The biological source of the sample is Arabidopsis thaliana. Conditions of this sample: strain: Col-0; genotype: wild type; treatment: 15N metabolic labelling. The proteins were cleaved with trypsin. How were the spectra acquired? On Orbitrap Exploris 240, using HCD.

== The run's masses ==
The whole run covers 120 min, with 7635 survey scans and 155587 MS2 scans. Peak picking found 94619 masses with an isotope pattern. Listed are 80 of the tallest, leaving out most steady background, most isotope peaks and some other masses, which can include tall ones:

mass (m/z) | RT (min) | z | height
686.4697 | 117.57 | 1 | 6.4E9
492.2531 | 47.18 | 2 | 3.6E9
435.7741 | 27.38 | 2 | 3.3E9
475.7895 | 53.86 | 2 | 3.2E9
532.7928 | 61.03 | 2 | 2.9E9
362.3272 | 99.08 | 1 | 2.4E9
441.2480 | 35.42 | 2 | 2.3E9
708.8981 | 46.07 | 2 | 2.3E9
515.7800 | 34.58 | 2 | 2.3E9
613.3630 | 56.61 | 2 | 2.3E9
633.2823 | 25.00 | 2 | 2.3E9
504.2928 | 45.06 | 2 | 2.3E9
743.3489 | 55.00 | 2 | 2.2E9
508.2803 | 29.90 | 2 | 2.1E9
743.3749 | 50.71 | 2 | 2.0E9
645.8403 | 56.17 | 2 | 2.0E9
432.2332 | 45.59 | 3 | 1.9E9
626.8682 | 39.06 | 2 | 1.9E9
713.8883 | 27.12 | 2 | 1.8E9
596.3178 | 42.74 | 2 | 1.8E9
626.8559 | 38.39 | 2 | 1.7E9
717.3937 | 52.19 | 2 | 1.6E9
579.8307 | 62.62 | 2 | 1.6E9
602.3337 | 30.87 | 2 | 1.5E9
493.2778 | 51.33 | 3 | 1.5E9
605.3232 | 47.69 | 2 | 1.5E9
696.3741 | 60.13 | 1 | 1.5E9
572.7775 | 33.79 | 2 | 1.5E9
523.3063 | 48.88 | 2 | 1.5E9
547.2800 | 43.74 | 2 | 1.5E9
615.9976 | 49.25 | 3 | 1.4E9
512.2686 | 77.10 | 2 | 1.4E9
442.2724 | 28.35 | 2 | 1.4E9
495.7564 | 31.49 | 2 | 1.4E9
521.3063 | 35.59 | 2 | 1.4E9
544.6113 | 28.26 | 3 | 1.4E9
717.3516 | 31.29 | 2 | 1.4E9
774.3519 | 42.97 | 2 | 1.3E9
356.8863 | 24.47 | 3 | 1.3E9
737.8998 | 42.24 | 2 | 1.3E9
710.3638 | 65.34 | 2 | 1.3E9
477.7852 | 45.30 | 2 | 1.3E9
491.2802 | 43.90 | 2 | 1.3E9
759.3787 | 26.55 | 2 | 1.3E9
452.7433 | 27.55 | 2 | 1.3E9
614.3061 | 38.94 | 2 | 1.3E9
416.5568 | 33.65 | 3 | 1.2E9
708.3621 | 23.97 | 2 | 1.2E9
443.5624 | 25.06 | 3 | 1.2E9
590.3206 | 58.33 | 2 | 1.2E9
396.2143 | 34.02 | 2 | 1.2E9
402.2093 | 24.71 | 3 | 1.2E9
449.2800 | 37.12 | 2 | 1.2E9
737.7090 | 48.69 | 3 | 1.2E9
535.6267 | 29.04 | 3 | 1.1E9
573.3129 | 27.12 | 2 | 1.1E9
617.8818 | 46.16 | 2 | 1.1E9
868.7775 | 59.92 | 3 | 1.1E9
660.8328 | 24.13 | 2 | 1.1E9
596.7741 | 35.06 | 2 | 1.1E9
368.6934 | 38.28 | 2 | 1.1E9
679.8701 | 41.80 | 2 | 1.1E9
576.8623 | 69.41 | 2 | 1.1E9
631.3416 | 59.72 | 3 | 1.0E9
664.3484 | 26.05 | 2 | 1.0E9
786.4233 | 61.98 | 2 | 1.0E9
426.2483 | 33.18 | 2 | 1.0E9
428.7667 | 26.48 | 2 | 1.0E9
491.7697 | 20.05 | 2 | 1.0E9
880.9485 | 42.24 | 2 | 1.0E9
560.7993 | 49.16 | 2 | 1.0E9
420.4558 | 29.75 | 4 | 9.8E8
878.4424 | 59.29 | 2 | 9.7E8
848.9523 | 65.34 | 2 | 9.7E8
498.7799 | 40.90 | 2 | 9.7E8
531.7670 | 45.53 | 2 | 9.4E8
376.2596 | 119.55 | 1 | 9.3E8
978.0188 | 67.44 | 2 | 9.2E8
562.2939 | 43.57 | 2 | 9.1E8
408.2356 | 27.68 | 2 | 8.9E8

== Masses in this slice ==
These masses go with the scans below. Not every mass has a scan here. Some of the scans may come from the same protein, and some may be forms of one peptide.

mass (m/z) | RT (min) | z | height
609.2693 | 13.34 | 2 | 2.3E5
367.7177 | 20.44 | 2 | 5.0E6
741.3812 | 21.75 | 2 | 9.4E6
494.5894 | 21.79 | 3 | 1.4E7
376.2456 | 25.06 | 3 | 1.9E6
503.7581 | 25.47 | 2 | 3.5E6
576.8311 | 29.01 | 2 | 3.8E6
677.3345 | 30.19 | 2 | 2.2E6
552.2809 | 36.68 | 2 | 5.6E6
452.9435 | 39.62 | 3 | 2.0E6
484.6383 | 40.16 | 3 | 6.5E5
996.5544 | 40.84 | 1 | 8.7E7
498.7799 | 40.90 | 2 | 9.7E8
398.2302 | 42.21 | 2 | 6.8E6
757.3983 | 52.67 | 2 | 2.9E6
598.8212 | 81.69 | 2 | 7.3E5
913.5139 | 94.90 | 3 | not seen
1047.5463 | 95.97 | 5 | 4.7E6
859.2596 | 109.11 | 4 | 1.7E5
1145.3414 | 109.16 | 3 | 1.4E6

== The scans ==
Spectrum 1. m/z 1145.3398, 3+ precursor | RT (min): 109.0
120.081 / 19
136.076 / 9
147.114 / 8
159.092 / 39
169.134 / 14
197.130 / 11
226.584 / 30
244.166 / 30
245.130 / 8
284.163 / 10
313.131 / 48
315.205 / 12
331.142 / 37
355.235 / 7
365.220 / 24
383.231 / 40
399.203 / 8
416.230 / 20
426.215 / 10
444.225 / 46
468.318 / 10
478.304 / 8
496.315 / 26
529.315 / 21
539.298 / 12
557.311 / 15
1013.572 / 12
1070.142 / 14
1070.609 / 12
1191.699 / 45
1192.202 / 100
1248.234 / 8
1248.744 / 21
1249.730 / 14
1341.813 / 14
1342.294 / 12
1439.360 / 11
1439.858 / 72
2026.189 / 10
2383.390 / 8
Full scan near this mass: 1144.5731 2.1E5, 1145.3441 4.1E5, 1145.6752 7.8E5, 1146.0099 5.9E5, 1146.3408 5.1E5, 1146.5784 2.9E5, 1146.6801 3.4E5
Rank 1: GSWLLPVSVIPFLGPSLYLLLRPAVSETIAPK
Conf.: fairly high, 90%
From: Transmembrane protein (At2g04360, A0A178VPF6)
Assigned peaks:
120.081 / 19 <imm(F)>
136.076 / 9 <imm(Y)>
147.114 / 8 <y1>
159.092 / 39 <imm(W)>
169.134 / 14 <n/a>
197.130 / 11 <n/a>
226.584 / 30 <n/a>
244.166 / 30 <y2>
245.130 / 8 <n/a>
284.163 / 10 <int PVS>
313.131 / 48 <b3-H2O>
315.205 / 12 <y3>
331.142 / 37 <b3>
355.235 / 7 <n/a>
365.220 / 24 <n/a>
383.231 / 40 <int PVSV>
399.203 / 8 <n/a>
416.230 / 20 <a4>
426.215 / 10 <b4-H2O>
444.225 / 46 <b4>
468.318 / 10 <n/a>
478.304 / 8 <n/a>
496.315 / 26 <int PVSVI>
529.315 / 21 <a5>
539.298 / 12 <b5-H2O>
557.311 / 15 <b5>
1013.572 / 12 <n/a>
1070.142 / 14 <n/a>
1070.609 / 12 <n/a>
1191.699 / 45 <y22++>
1192.202 / 100 <y22++ isotope>
1248.234 / 8 <y23++>
1248.744 / 21 <y23++ isotope>
1249.730 / 14 <n/a>
1341.813 / 14 <n/a>
1342.294 / 12 <n/a>
1439.360 / 11 <y27++>
1439.858 / 72 <n/a>
2026.189 / 10 <n/a>
2383.390 / 8 <n/a>

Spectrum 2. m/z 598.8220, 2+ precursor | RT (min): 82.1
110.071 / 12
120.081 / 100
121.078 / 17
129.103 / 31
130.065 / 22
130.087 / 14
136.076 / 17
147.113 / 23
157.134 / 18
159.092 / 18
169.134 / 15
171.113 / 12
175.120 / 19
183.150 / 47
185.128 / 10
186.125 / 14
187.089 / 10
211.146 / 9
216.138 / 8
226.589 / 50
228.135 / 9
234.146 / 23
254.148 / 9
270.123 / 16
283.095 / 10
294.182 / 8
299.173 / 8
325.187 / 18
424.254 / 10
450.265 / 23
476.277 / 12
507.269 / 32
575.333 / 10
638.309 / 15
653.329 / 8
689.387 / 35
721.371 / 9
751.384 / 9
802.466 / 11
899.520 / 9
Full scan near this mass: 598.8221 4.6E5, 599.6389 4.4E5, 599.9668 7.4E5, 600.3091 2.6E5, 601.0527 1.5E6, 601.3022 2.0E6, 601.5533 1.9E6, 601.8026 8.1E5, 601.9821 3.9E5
Rank 1: (pyro)-QWPLNVLESK
Conf.: high, 99%
From: Transmembrane protein (At2g04360, A0A178VPF6)
Assigned peaks:
110.071 / 12 <n/a>
120.081 / 100 <n/a>
121.078 / 17 <n/a>
129.103 / 31 <y1-H2O>
130.065 / 22 <n/a>
130.087 / 14 <y1-NH3>
136.076 / 17 <n/a>
147.113 / 23 <y1>
157.134 / 18 <n/a>
159.092 / 18 <imm(W)>
169.134 / 15 <n/a>
171.113 / 12 <n/a>
175.120 / 19 <n/a>
183.150 / 47 <n/a>
185.128 / 10 <n/a>
186.125 / 14 <n/a>
187.089 / 10 <n/a>
211.146 / 9 <n/a>
216.138 / 8 <y2-H2O>
226.589 / 50 <n/a>
228.135 / 9 <n/a>
234.146 / 23 <y2>
254.148 / 9 <n/a>
270.123 / 16 <a2>
283.095 / 10 <n/a>
294.182 / 8 <n/a>
299.173 / 8 <n/a>
325.187 / 18 <int PLN>
424.254 / 10 <int PLNV>
450.265 / 23 <y8++>
476.277 / 12 <y4>
507.269 / 32 <n/a>
575.333 / 10 <n/a>
638.309 / 15 <n/a>
653.329 / 8 <n/a>
689.387 / 35 <y6>
721.371 / 9 <b6>
751.384 / 9 <n/a>
802.466 / 11 <y7>
899.520 / 9 <y8>

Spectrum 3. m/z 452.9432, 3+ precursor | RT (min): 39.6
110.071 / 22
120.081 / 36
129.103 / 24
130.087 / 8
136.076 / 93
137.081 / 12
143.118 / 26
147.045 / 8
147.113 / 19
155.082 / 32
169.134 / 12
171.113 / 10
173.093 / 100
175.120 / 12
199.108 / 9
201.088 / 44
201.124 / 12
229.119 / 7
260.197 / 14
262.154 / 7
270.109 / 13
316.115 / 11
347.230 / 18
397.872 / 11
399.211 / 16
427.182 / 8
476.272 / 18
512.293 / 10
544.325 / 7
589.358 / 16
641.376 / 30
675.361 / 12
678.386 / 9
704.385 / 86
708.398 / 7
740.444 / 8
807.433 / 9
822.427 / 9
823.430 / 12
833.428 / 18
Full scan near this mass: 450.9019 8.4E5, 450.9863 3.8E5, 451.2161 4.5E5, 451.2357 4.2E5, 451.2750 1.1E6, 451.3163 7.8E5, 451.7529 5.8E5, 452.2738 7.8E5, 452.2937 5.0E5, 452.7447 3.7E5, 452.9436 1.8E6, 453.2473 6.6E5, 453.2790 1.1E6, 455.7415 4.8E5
Rank 1: GLVPLHVPLQQR
Conf.: fairly high, 90%
From: Probable methyltransferase At1g29790 (CLSC5, Q8RWB7)
Assigned peaks:
110.071 / 22 <imm(H)>
120.081 / 36 <n/a>
129.103 / 24 <n/a>
130.087 / 8 <n/a>
136.076 / 93 <n/a>
137.081 / 12 <n/a>
143.118 / 26 <a2>
147.045 / 8 <n/a>
147.113 / 19 <n/a>
155.082 / 32 <n/a>
169.134 / 12 <n/a>
171.113 / 10 <b2>
173.093 / 100 <n/a>
175.120 / 12 <y1>
199.108 / 9 <n/a>
201.088 / 44 <n/a>
201.124 / 12 <n/a>
229.119 / 7 <n/a>
260.197 / 14 <n/a>
262.154 / 7 <n/a>
270.109 / 13 <n/a>
316.115 / 11 <n/a>
347.230 / 18 <n/a>
397.872 / 11 <n/a>
399.211 / 16 <n/a>
427.182 / 8 <n/a>
476.272 / 18 <n/a>
512.293 / 10 <n/a>
544.325 / 7 <y4>
589.358 / 16 <n/a>
641.376 / 30 <y5>
675.361 / 12 <n/a>
678.386 / 9 <n/a>
704.385 / 86 <n/a>
708.398 / 7 <n/a>
740.444 / 8 <y6>
807.433 / 9 <n/a>
822.427 / 9 <n/a>
823.430 / 12 <n/a>
833.428 / 18 <n/a>

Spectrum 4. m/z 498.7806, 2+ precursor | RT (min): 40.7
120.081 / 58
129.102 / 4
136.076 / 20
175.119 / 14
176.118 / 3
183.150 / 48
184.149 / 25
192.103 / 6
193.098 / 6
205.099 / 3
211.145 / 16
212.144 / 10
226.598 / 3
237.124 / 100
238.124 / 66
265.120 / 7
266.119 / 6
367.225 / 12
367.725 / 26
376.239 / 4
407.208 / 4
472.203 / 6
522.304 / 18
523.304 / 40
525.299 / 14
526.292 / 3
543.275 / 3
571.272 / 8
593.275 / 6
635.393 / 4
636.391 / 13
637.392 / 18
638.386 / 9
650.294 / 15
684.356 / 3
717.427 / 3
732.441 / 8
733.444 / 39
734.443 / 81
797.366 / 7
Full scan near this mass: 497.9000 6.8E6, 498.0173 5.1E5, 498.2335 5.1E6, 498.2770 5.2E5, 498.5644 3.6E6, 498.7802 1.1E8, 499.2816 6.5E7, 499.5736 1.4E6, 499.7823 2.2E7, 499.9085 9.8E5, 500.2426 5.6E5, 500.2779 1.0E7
Rank 1: TYPIFTVR
Conf.: high, 99%
From: Cytochrome b559 subunit beta (psbF, P62095)
Assigned peaks:
120.081 / 58 <imm(F)>
129.102 / 4 <n/a>
136.076 / 20 <imm(Y)>
175.119 / 14 <y1>
176.118 / 3 <n/a>
183.150 / 48 <n/a>
184.149 / 25 <n/a>
192.103 / 6 <n/a>
193.098 / 6 <n/a>
205.099 / 3 <n/a>
211.145 / 16 <n/a>
212.144 / 10 <n/a>
226.598 / 3 <n/a>
237.124 / 100 <a2>
238.124 / 66 <n/a>
265.120 / 7 <b2>
266.119 / 6 <n/a>
367.225 / 12 <n/a>
367.725 / 26 <n/a>
376.239 / 4 <n/a>
407.208 / 4 <n/a>
472.203 / 6 <n/a>
522.304 / 18 <y4>
523.304 / 40 <n/a>
525.299 / 14 <n/a>
526.292 / 3 <n/a>
543.275 / 3 <n/a>
571.272 / 8 <n/a>
593.275 / 6 <n/a>
635.393 / 4 <y5>
636.391 / 13 <n/a>
637.392 / 18 <n/a>
638.386 / 9 <n/a>
650.294 / 15 <n/a>
684.356 / 3 <n/a>
717.427 / 3 <n/a>
732.441 / 8 <y6>
733.444 / 39 <n/a>
734.443 / 81 <n/a>
797.366 / 7 <n/a>

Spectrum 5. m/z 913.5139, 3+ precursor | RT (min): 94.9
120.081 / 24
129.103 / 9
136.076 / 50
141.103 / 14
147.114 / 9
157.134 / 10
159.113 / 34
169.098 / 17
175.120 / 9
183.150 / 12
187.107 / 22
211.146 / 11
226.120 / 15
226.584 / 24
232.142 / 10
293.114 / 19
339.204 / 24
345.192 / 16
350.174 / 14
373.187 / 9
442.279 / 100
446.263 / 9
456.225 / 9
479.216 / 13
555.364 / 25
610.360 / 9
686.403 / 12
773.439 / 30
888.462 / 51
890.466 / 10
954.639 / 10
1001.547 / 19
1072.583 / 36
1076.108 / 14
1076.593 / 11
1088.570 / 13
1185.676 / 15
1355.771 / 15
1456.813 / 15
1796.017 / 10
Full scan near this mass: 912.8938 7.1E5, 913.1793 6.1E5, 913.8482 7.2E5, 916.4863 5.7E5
Rank 1: no peptide assigned

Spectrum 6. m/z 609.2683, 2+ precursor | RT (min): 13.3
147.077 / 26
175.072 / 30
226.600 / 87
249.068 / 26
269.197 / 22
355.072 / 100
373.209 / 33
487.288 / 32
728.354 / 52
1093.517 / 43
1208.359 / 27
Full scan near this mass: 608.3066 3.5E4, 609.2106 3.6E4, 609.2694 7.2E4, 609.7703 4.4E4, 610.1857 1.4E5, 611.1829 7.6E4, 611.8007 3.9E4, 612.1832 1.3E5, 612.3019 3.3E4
Rank 1: SSSNNPEEPEK
Conf.: fairly high, 90%
From: Transmembrane protein (At2g04360, A0A178VPF6)
Assigned peaks:
147.077 / 26 <a2>
175.072 / 30 <b2>
226.600 / 87 <n/a>
249.068 / 26 <n/a>
269.197 / 22 <n/a>
355.072 / 100 <n/a>
373.209 / 33 <y3>
487.288 / 32 <n/a>
728.354 / 52 <y6>
1093.517 / 43 <n/a>
1208.359 / 27 <n/a>

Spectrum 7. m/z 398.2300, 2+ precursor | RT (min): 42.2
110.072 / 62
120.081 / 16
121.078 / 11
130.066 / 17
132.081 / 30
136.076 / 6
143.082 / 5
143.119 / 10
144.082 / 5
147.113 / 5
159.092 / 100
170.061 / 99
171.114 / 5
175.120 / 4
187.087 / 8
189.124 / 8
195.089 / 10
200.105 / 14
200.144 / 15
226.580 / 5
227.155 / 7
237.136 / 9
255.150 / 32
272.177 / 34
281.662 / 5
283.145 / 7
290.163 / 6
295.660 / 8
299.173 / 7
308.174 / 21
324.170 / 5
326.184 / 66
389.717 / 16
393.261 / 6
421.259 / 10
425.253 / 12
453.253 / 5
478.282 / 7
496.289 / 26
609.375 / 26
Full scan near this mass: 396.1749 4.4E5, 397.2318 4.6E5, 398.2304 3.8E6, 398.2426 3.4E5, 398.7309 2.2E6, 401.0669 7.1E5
Rank 1: WLAVHGL
Conf.: high, 99%
From: Cytochrome b559 subunit beta (psbF, P62095)
Assigned peaks:
110.072 / 62 <imm(H)>
120.081 / 16 <n/a>
121.078 / 11 <n/a>
130.066 / 17 <n/a>
132.081 / 30 <n/a>
136.076 / 6 <n/a>
143.082 / 5 <n/a>
143.119 / 10 <n/a>
144.082 / 5 <n/a>
147.113 / 5 <n/a>
159.092 / 100 <imm(W)>
170.061 / 99 <n/a>
171.114 / 5 <y2-H2O>
175.120 / 4 <n/a>
187.087 / 8 <n/a>
189.124 / 8 <y2>
195.089 / 10 <int HG>
200.105 / 14 <n/a>
200.144 / 15 <n/a>
226.580 / 5 <n/a>
227.155 / 7 <n/a>
237.136 / 9 <int VH>
255.150 / 32 <n/a>
272.177 / 34 <a2>
281.662 / 5 <n/a>
283.145 / 7 <n/a>
290.163 / 6 <n/a>
295.660 / 8 <n/a>
299.173 / 7 <n/a>
308.174 / 21 <y3-H2O>
324.170 / 5 <n/a>
326.184 / 66 <y3>
389.717 / 16 <p-NH3++>
393.261 / 6 <n/a>
421.259 / 10 <int LAVH>
425.253 / 12 <y4>
453.253 / 5 <n/a>
478.282 / 7 <n/a>
496.289 / 26 <y5>
609.375 / 26 <y6>

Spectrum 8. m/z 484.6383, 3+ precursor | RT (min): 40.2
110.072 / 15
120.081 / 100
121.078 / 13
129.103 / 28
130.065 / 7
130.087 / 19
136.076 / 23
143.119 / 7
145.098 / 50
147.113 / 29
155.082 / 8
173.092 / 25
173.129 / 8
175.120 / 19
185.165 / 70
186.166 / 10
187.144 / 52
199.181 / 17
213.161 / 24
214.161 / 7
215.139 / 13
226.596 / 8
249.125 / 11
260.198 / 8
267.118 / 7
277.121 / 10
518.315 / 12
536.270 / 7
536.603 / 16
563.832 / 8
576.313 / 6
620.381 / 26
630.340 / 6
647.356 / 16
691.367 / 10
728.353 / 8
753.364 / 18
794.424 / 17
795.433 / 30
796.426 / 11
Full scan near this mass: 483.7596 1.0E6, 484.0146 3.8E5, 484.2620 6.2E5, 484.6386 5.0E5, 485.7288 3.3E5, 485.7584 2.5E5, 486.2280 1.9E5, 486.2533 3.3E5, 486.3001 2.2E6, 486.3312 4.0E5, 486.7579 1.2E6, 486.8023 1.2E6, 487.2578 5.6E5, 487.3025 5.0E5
Rank 1: VILGDRPVQITLK
Conf.: medium, 80%
Alternative assignments: anything else (very low, 20%)
From: TraB family protein (AXX17_At1g04680, A0A178W1Q7), if the peptide is right
Assigned peaks:
110.072 / 15 <n/a>
120.081 / 100 <n/a>
121.078 / 13 <n/a>
129.103 / 28 <y1-H2O>
130.065 / 7 <n/a>
130.087 / 19 <y1-NH3>
136.076 / 23 <n/a>
143.119 / 7 <n/a>
145.098 / 50 <n/a>
147.113 / 29 <y1>
155.082 / 8 <n/a>
173.092 / 25 <n/a>
173.129 / 8 <n/a>
175.120 / 19 <n/a>
185.165 / 70 <a2>
186.166 / 10 <n/a>
187.144 / 52 <n/a>
199.181 / 17 <n/a>
213.161 / 24 <b2>
214.161 / 7 <n/a>
215.139 / 13 <n/a>
226.596 / 8 <n/a>
249.125 / 11 <n/a>
260.198 / 8 <y2>
267.118 / 7 <n/a>
277.121 / 10 <n/a>
518.315 / 12 <n/a>
536.270 / 7 <n/a>
536.603 / 16 <n/a>
563.832 / 8 <y10++>
576.313 / 6 <n/a>
620.381 / 26 <y11++>
630.340 / 6 <n/a>
647.356 / 16 <n/a>
691.367 / 10 <n/a>
728.353 / 8 <n/a>
753.364 / 18 <n/a>
794.424 / 17 <n/a>
795.433 / 30 <n/a>
796.426 / 11 <n/a>

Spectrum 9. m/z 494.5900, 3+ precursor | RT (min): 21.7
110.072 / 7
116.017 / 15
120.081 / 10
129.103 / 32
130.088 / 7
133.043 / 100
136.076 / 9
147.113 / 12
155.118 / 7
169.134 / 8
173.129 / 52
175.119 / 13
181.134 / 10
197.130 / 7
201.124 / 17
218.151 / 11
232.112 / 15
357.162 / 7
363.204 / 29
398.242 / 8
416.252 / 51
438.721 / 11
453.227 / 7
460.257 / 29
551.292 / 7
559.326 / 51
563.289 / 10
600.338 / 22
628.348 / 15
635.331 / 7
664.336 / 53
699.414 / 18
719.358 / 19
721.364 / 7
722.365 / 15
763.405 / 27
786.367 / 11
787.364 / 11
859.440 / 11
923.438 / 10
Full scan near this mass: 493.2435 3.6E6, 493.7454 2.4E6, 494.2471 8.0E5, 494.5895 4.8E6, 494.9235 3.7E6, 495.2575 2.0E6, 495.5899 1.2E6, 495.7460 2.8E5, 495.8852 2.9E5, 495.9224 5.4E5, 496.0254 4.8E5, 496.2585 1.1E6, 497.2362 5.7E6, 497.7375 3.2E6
Rank 1: KYAPVC(cam)VTM(ox)PTAK
Conf.: high, 99%
From: Photosystem II 5 kDa protein, chloroplastic (AXX17_At1g45600, A0A178WMH6)
Assigned peaks:
110.072 / 7 <n/a>
116.017 / 15 <n/a>
120.081 / 10 <n/a>
129.103 / 32 <y1-H2O>
130.088 / 7 <y1-NH3>
133.043 / 100 <imm(C(cam))>
136.076 / 9 <imm(Y)>
147.113 / 12 <y1>
155.118 / 7 <n/a>
169.134 / 8 <int PV-CO>
173.129 / 52 <n/a>
175.119 / 13 <n/a>
181.134 / 10 <n/a>
197.130 / 7 <int PV>
201.124 / 17 <y2-NH3>
218.151 / 11 <y2>
232.112 / 15 <n/a>
357.162 / 7 <int PVC(cam)>
363.204 / 29 <b3>
398.242 / 8 <y4-H2O>
416.252 / 51 <y4>
438.721 / 11 <n/a>
453.227 / 7 <n/a>
460.257 / 29 <b4>
551.292 / 7 <n/a>
559.326 / 51 <b5>
563.289 / 10 <y5>
600.338 / 22 <y6-CH4SO>
628.348 / 15 <n/a>
635.331 / 7 <n/a>
664.336 / 53 <y6>
699.414 / 18 <n/a>
719.358 / 19 <b6>
721.364 / 7 <n/a>
722.365 / 15 <n/a>
763.405 / 27 <y7>
786.367 / 11 <n/a>
787.364 / 11 <n/a>
859.440 / 11 <y8-CH4SO>
923.438 / 10 <y8>

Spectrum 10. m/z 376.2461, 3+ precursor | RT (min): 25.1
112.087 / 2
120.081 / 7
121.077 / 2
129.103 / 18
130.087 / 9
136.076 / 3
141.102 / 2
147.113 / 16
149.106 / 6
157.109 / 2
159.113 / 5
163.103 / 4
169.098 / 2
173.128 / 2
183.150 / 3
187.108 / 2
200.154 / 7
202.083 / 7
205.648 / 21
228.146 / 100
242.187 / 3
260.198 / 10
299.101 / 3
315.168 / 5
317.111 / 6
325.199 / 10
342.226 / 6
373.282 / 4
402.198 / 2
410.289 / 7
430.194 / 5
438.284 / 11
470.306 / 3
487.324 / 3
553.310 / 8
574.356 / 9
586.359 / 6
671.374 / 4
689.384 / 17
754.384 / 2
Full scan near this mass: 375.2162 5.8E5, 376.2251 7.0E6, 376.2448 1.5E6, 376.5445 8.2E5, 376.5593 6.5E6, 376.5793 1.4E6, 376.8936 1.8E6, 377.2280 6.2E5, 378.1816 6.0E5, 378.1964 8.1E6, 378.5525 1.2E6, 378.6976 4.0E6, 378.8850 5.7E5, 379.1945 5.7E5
Rank 1: LSVLKPQTLK
Conf.: fairly high, 90%
From: TraB family protein (AXX17_At1g04680, A0A178W1Q7)
Assigned peaks:
112.087 / 2 <n/a>
120.081 / 7 <n/a>
121.077 / 2 <n/a>
129.103 / 18 <y1-H2O>
130.087 / 9 <y1-NH3>
136.076 / 3 <n/a>
141.102 / 2 <n/a>
147.113 / 16 <y1>
149.106 / 6 <n/a>
157.109 / 2 <n/a>
159.113 / 5 <n/a>
163.103 / 4 <n/a>
169.098 / 2 <n/a>
173.128 / 2 <a2>
183.150 / 3 <n/a>
187.108 / 2 <n/a>
200.154 / 7 <n/a>
202.083 / 7 <n/a>
205.648 / 21 <n/a>
228.146 / 100 <n/a>
242.187 / 3 <y2-H2O>
260.198 / 10 <y2>
299.101 / 3 <n/a>
315.168 / 5 <n/a>
317.111 / 6 <n/a>
325.199 / 10 <n/a>
342.226 / 6 <n/a>
373.282 / 4 <n/a>
402.198 / 2 <n/a>
410.289 / 7 <n/a>
430.194 / 5 <n/a>
438.284 / 11 <n/a>
470.306 / 3 <n/a>
487.324 / 3 <n/a>
553.310 / 8 <n/a>
574.356 / 9 <n/a>
586.359 / 6 <y5>
671.374 / 4 <n/a>
689.384 / 17 <n/a>
754.384 / 2 <n/a>

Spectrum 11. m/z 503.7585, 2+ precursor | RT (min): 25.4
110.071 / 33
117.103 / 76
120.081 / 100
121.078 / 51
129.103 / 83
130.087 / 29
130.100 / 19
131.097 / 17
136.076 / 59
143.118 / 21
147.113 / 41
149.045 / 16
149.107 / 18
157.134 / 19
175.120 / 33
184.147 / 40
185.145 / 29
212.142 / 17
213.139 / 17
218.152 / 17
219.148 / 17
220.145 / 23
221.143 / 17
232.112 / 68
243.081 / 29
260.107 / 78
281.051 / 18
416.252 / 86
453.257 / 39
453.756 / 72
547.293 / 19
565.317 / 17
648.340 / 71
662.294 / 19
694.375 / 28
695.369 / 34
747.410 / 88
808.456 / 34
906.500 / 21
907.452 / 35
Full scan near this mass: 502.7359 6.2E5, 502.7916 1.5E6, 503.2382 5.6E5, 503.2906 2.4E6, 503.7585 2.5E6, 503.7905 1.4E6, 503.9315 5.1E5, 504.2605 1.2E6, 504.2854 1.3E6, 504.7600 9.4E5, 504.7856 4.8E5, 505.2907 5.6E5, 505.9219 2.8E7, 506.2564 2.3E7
Against scan 9, the neutral mass is about 475.25 Da lighter. The peaks in common include that scan's y1, y2 and y4.
Rank 1: VC(cam)VTMPTAK
Conf.: high, 99%
From: Photosystem II 5 kDa protein, chloroplastic (AXX17_At1g45600, A0A178WMH6)
Assigned peaks:
110.071 / 33 <n/a>
117.103 / 76 <n/a>
120.081 / 100 <n/a>
121.078 / 51 <n/a>
129.103 / 83 <y1-H2O>
130.087 / 29 <y1-NH3>
130.100 / 19 <n/a>
131.097 / 17 <n/a>
136.076 / 59 <n/a>
143.118 / 21 <n/a>
147.113 / 41 <y1>
149.045 / 16 <n/a>
149.107 / 18 <n/a>
157.134 / 19 <n/a>
175.120 / 33 <n/a>
184.147 / 40 <n/a>
185.145 / 29 <n/a>
212.142 / 17 <n/a>
213.139 / 17 <n/a>
218.152 / 17 <y2>
219.148 / 17 <n/a>
220.145 / 23 <n/a>
221.143 / 17 <n/a>
232.112 / 68 <a2>
243.081 / 29 <n/a>
260.107 / 78 <b2>
281.051 / 18 <n/a>
416.252 / 86 <y4>
453.257 / 39 <n/a>
453.756 / 72 <n/a>
547.293 / 19 <y5>
565.317 / 17 <n/a>
648.340 / 71 <y6>
662.294 / 19 <n/a>
694.375 / 28 <n/a>
695.369 / 34 <n/a>
747.410 / 88 <y7>
808.456 / 34 <n/a>
906.500 / 21 <n/a>
907.452 / 35 <n/a>

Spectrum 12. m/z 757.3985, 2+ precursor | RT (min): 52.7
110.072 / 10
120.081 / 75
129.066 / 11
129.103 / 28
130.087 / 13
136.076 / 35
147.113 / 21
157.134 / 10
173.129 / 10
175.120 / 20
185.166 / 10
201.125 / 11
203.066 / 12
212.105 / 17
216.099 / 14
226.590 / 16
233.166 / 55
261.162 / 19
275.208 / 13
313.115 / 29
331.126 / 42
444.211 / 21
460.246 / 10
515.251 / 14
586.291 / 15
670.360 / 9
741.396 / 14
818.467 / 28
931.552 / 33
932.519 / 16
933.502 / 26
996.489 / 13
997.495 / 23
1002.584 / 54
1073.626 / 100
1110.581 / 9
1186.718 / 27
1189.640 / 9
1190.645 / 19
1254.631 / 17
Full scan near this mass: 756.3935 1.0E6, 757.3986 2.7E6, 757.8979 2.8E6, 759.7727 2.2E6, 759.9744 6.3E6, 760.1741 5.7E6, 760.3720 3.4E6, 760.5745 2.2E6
Rank 1: FLGSISAM(ox)QFIQR
Conf.: very low, 35%
Alternative assignments: anything else (medium, 65%)
From: Cytochrome b559 subunit beta (psbF, P62095), if the peptide is right
Assigned peaks:
110.072 / 10 <n/a>
120.081 / 75 <imm(F)>
129.066 / 11 <n/a>
129.103 / 28 <n/a>
130.087 / 13 <n/a>
136.076 / 35 <n/a>
147.113 / 21 <n/a>
157.134 / 10 <n/a>
173.129 / 10 <n/a>
175.120 / 20 <y1>
185.166 / 10 <n/a>
201.125 / 11 <n/a>
203.066 / 12 <n/a>
212.105 / 17 <n/a>
216.099 / 14 <n/a>
226.590 / 16 <n/a>
233.166 / 55 <a2>
261.162 / 19 <b2>
275.208 / 13 <n/a>
313.115 / 29 <n/a>
331.126 / 42 <n/a>
444.211 / 21 <n/a>
460.246 / 10 <n/a>
515.251 / 14 <n/a>
586.291 / 15 <n/a>
670.360 / 9 <n/a>
741.396 / 14 <n/a>
818.467 / 28 <n/a>
931.552 / 33 <n/a>
932.519 / 16 <n/a>
933.502 / 26 <n/a>
996.489 / 13 <y8>
997.495 / 23 <n/a>
1002.584 / 54 <n/a>
1073.626 / 100 <n/a>
1110.581 / 9 <n/a>
1186.718 / 27 <n/a>
1189.640 / 9 <y11-CH4SO>
1190.645 / 19 <n/a>
1254.631 / 17 <n/a>

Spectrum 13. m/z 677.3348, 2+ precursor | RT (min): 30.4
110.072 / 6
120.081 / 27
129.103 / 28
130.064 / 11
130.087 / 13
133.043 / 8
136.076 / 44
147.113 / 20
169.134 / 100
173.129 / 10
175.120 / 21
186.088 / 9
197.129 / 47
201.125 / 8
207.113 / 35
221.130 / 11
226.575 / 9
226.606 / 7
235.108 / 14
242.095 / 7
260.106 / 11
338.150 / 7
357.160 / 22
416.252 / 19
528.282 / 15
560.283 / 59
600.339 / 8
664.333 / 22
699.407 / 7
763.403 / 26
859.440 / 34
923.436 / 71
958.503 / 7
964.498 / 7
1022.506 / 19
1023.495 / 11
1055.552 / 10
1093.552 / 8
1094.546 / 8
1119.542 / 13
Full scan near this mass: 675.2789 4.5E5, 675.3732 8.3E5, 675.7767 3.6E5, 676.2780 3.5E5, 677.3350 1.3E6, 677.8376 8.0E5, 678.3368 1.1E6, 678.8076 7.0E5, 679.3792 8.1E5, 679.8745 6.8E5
Against scan 9, this peptide measures about 128.09 Da lighter. The peaks in common include that scan's y1, y4, y6, y7 and y8. Moved by the same mass: that scan's b3 to 235.108 (b2 here).
Rank 1: YAPVC(cam)VTM(ox)PTAK
Conf.: high, 99%
From: Photosystem II 5 kDa protein, chloroplastic (AXX17_At1g45600, A0A178WMH6)
Assigned peaks:
110.072 / 6 <n/a>
120.081 / 27 <n/a>
129.103 / 28 <y1-H2O>
130.064 / 11 <n/a>
130.087 / 13 <y1-NH3>
133.043 / 8 <imm(C(cam))>
136.076 / 44 <imm(Y)>
147.113 / 20 <y1>
169.134 / 100 <int PV-CO>
173.129 / 10 <n/a>
175.120 / 21 <n/a>
186.088 / 9 <n/a>
197.129 / 47 <int PV>
201.125 / 8 <y2-NH3>
207.113 / 35 <a2>
221.130 / 11 <n/a>
226.575 / 9 <n/a>
226.606 / 7 <n/a>
235.108 / 14 <b2>
242.095 / 7 <n/a>
260.106 / 11 <int VC(cam)>
338.150 / 7 <n/a>
357.160 / 22 <int PVC(cam)>
416.252 / 19 <y4>
528.282 / 15 <y10-CH4SO++>
560.283 / 59 <y10++>
600.339 / 8 <y6-CH4SO>
664.333 / 22 <y6>
699.407 / 7 <y7-CH4SO>
763.403 / 26 <y7>
859.440 / 34 <y8-CH4SO>
923.436 / 71 <y8>
958.503 / 7 <y9-CH4SO>
964.498 / 7 <n/a>
1022.506 / 19 <y9>
1023.495 / 11 <n/a>
1055.552 / 10 <y10-CH4SO>
1093.552 / 8 <n/a>
1094.546 / 8 <n/a>
1119.542 / 13 <n/a>

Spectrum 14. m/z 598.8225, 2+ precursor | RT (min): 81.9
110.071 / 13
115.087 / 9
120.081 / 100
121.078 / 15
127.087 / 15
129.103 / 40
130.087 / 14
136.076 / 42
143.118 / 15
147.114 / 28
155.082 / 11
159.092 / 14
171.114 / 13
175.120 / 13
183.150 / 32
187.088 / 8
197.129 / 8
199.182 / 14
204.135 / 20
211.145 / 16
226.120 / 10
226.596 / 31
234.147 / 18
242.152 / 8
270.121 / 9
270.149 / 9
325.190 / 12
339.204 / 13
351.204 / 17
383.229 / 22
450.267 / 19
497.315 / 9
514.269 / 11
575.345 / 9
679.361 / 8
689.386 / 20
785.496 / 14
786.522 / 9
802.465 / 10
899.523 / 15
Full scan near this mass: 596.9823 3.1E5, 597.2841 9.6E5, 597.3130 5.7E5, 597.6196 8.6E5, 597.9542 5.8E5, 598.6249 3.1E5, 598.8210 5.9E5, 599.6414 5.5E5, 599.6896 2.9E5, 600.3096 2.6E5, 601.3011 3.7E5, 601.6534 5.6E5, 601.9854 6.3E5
Same precursor as scan 2 and at about the same time. Recurring here: that scan's y1, y2, y6, y7, y8 and y8++.
Rank 1: (pyro)-QWPLNVLESK
Conf.: high, 99%
From: Transmembrane protein (At2g04360, A0A178VPF6)
Assigned peaks:
110.071 / 13 <n/a>
115.087 / 9 <n/a>
120.081 / 100 <n/a>
121.078 / 15 <n/a>
127.087 / 15 <n/a>
129.103 / 40 <y1-H2O>
130.087 / 14 <y1-NH3>
136.076 / 42 <n/a>
143.118 / 15 <n/a>
147.114 / 28 <y1>
155.082 / 11 <n/a>
159.092 / 14 <imm(W)>
171.114 / 13 <n/a>
175.120 / 13 <n/a>
183.150 / 32 <n/a>
187.088 / 8 <n/a>
197.129 / 8 <n/a>
199.182 / 14 <n/a>
204.135 / 20 <n/a>
211.145 / 16 <n/a>
226.120 / 10 <n/a>
226.596 / 31 <n/a>
234.147 / 18 <y2>
242.152 / 8 <n/a>
270.121 / 9 <a2>
270.149 / 9 <n/a>
325.190 / 12 <int PLN>
339.204 / 13 <n/a>
351.204 / 17 <n/a>
383.229 / 22 <n/a>
450.267 / 19 <y8++>
497.315 / 9 <n/a>
514.269 / 11 <n/a>
575.345 / 9 <y5>
679.361 / 8 <n/a>
689.386 / 20 <y6>
785.496 / 14 <n/a>
786.522 / 9 <n/a>
802.465 / 10 <y7>
899.523 / 15 <y8>

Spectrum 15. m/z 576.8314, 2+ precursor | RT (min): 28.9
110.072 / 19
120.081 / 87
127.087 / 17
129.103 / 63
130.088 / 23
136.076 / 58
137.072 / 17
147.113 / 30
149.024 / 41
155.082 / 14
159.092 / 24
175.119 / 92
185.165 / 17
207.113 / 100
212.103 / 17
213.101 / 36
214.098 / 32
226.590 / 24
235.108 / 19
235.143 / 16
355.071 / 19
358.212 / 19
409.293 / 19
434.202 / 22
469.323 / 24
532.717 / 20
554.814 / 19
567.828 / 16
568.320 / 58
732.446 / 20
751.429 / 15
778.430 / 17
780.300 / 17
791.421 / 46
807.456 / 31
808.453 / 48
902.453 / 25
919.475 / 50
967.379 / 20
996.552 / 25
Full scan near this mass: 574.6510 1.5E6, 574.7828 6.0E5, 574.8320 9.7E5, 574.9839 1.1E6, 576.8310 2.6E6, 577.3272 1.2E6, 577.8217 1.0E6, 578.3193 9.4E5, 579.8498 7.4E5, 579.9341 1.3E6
Rank 1: RTYPIFTVR
Conf.: high, 98%
From: Cytochrome b559 subunit beta (psbF, P62095)
Assigned peaks:
110.072 / 19 <n/a>
120.081 / 87 <imm(F)>
127.087 / 17 <n/a>
129.103 / 63 <n/a>
130.088 / 23 <n/a>
136.076 / 58 <imm(Y)>
137.072 / 17 <n/a>
147.113 / 30 <n/a>
149.024 / 41 <n/a>
155.082 / 14 <n/a>
159.092 / 24 <n/a>
175.119 / 92 <y1>
185.165 / 17 <n/a>
207.113 / 100 <n/a>
212.103 / 17 <n/a>
213.101 / 36 <n/a>
214.098 / 32 <n/a>
226.590 / 24 <n/a>
235.108 / 19 <n/a>
235.143 / 16 <n/a>
355.071 / 19 <n/a>
358.212 / 19 <y3-NH3>
409.293 / 19 <n/a>
434.202 / 22 <n/a>
469.323 / 24 <n/a>
532.717 / 20 <n/a>
554.814 / 19 <n/a>
567.828 / 16 <p-H2O++>
568.320 / 58 <p-NH3++>
732.446 / 20 <y6>
751.429 / 15 <n/a>
778.430 / 17 <b6>
780.300 / 17 <n/a>
791.421 / 46 <n/a>
807.456 / 31 <n/a>
808.453 / 48 <n/a>
902.453 / 25 <n/a>
919.475 / 50 <n/a>
967.379 / 20 <n/a>
996.552 / 25 <y8>

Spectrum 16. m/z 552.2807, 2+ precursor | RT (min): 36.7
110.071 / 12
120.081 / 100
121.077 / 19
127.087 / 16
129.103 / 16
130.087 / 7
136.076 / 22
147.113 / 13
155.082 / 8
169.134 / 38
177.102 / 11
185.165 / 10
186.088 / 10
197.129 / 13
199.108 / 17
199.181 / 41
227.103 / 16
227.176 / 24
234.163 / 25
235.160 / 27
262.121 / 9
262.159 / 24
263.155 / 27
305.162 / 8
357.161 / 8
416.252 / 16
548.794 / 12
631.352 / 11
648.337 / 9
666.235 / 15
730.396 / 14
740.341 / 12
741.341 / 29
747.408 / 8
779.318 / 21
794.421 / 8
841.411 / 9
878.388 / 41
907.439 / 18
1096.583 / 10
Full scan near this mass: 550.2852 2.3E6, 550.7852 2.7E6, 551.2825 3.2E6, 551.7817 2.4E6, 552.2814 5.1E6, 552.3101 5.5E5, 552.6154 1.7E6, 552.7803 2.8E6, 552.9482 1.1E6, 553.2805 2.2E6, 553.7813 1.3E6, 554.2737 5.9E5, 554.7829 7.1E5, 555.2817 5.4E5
Relative to scan 11, this peptide measures about 97.04 Da heavier. Recurring here: that scan's y1, y4, y6 and y7. Moved by the same mass: scan 11's b2 to 357.161 (b3 here).
Rank 1: PVC(cam)VTMPTAK
Conf.: high, 99%
From: Photosystem II 5 kDa protein, chloroplastic (AXX17_At1g45600, A0A178WMH6)
Assigned peaks:
110.071 / 12 <n/a>
120.081 / 100 <n/a>
121.077 / 19 <n/a>
127.087 / 16 <n/a>
129.103 / 16 <y1-H2O>
130.087 / 7 <y1-NH3>
136.076 / 22 <n/a>
147.113 / 13 <y1>
155.082 / 8 <n/a>
169.134 / 38 <a2>
177.102 / 11 <n/a>
185.165 / 10 <n/a>
186.088 / 10 <n/a>
197.129 / 13 <b2>
199.108 / 17 <n/a>
199.181 / 41 <n/a>
227.103 / 16 <n/a>
227.176 / 24 <n/a>
234.163 / 25 <n/a>
235.160 / 27 <n/a>
262.121 / 9 <n/a>
262.159 / 24 <n/a>
263.155 / 27 <n/a>
305.162 / 8 <n/a>
357.161 / 8 <b3>
416.252 / 16 <y4>
548.794 / 12 <n/a>
631.352 / 11 <n/a>
648.337 / 9 <y6>
666.235 / 15 <n/a>
730.396 / 14 <n/a>
740.341 / 12 <n/a>
741.341 / 29 <n/a>
747.408 / 8 <y7>
779.318 / 21 <n/a>
794.421 / 8 <n/a>
841.411 / 9 <n/a>
878.388 / 41 <n/a>
907.439 / 18 <y8>
1096.583 / 10 <n/a>

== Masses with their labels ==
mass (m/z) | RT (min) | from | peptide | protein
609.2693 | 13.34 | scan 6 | SSSNNPEEPEK | Transmembrane protein (A0A178VPF6)
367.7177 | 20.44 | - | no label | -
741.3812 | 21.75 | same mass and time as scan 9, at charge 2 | KYAPVC(cam)VTM(ox)PTAK | Photosystem II 5 kDa protein, chloroplastic (A0A178WMH6)
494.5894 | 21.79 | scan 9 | KYAPVC(cam)VTM(ox)PTAK | Photosystem II 5 kDa protein, chloroplastic (A0A178WMH6)
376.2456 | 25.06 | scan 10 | LSVLKPQTLK | TraB family protein (A0A178W1Q7)
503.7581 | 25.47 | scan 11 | VC(cam)VTMPTAK | Photosystem II 5 kDa protein, chloroplastic (A0A178WMH6)
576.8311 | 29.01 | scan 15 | RTYPIFTVR | psbF
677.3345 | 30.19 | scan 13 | YAPVC(cam)VTM(ox)PTAK | Photosystem II 5 kDa protein, chloroplastic (A0A178WMH6)
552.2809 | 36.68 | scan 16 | PVC(cam)VTMPTAK | Photosystem II 5 kDa protein, chloroplastic (A0A178WMH6)
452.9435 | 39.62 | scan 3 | GLVPLHVPLQQR | CLSC5
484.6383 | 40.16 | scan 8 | VILGDRPVQITLK (uncertain) | TraB family protein (A0A178W1Q7), if the peptide is right
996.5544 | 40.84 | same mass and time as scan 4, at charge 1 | TYPIFTVR | psbF
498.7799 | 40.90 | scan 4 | TYPIFTVR | psbF
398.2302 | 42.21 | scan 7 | WLAVHGL | psbF
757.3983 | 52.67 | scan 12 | FLGSISAM(ox)QFIQR (only a guess) | psbF, if the peptide is right
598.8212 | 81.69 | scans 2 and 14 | (pyro)-QWPLNVLESK | Transmembrane protein (A0A178VPF6)
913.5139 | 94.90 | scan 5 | no label | -
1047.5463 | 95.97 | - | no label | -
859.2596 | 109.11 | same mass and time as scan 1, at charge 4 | GSWLLPVSVIPFLGPSLYLLLRPAVSETIAPK | Transmembrane protein (A0A178VPF6)
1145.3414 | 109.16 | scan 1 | GSWLLPVSVIPFLGPSLYLLLRPAVSETIAPK | Transmembrane protein (A0A178VPF6)

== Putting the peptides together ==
- Scans 1, 2, 6 and 14: 3 peptides of Transmembrane protein (At2g04360, A0A178VPF6). These scans cover residues 67-77, 202-211 and 321-352 of its 361 residues.
- Scans 4, 7 and 15: 3 peptides of Cytochrome b559 subunit beta (psbF, P62095). These scans cover residues 5-20 of its 39 residues. Scan 12 may belong here too.
- Scans 9, 11, 13 and 16: 4 peptides of Photosystem II 5 kDa protein, chloroplastic (AXX17_At1g45600, A0A178WMH6). These scans cover residues 90-102 of its 106 residues.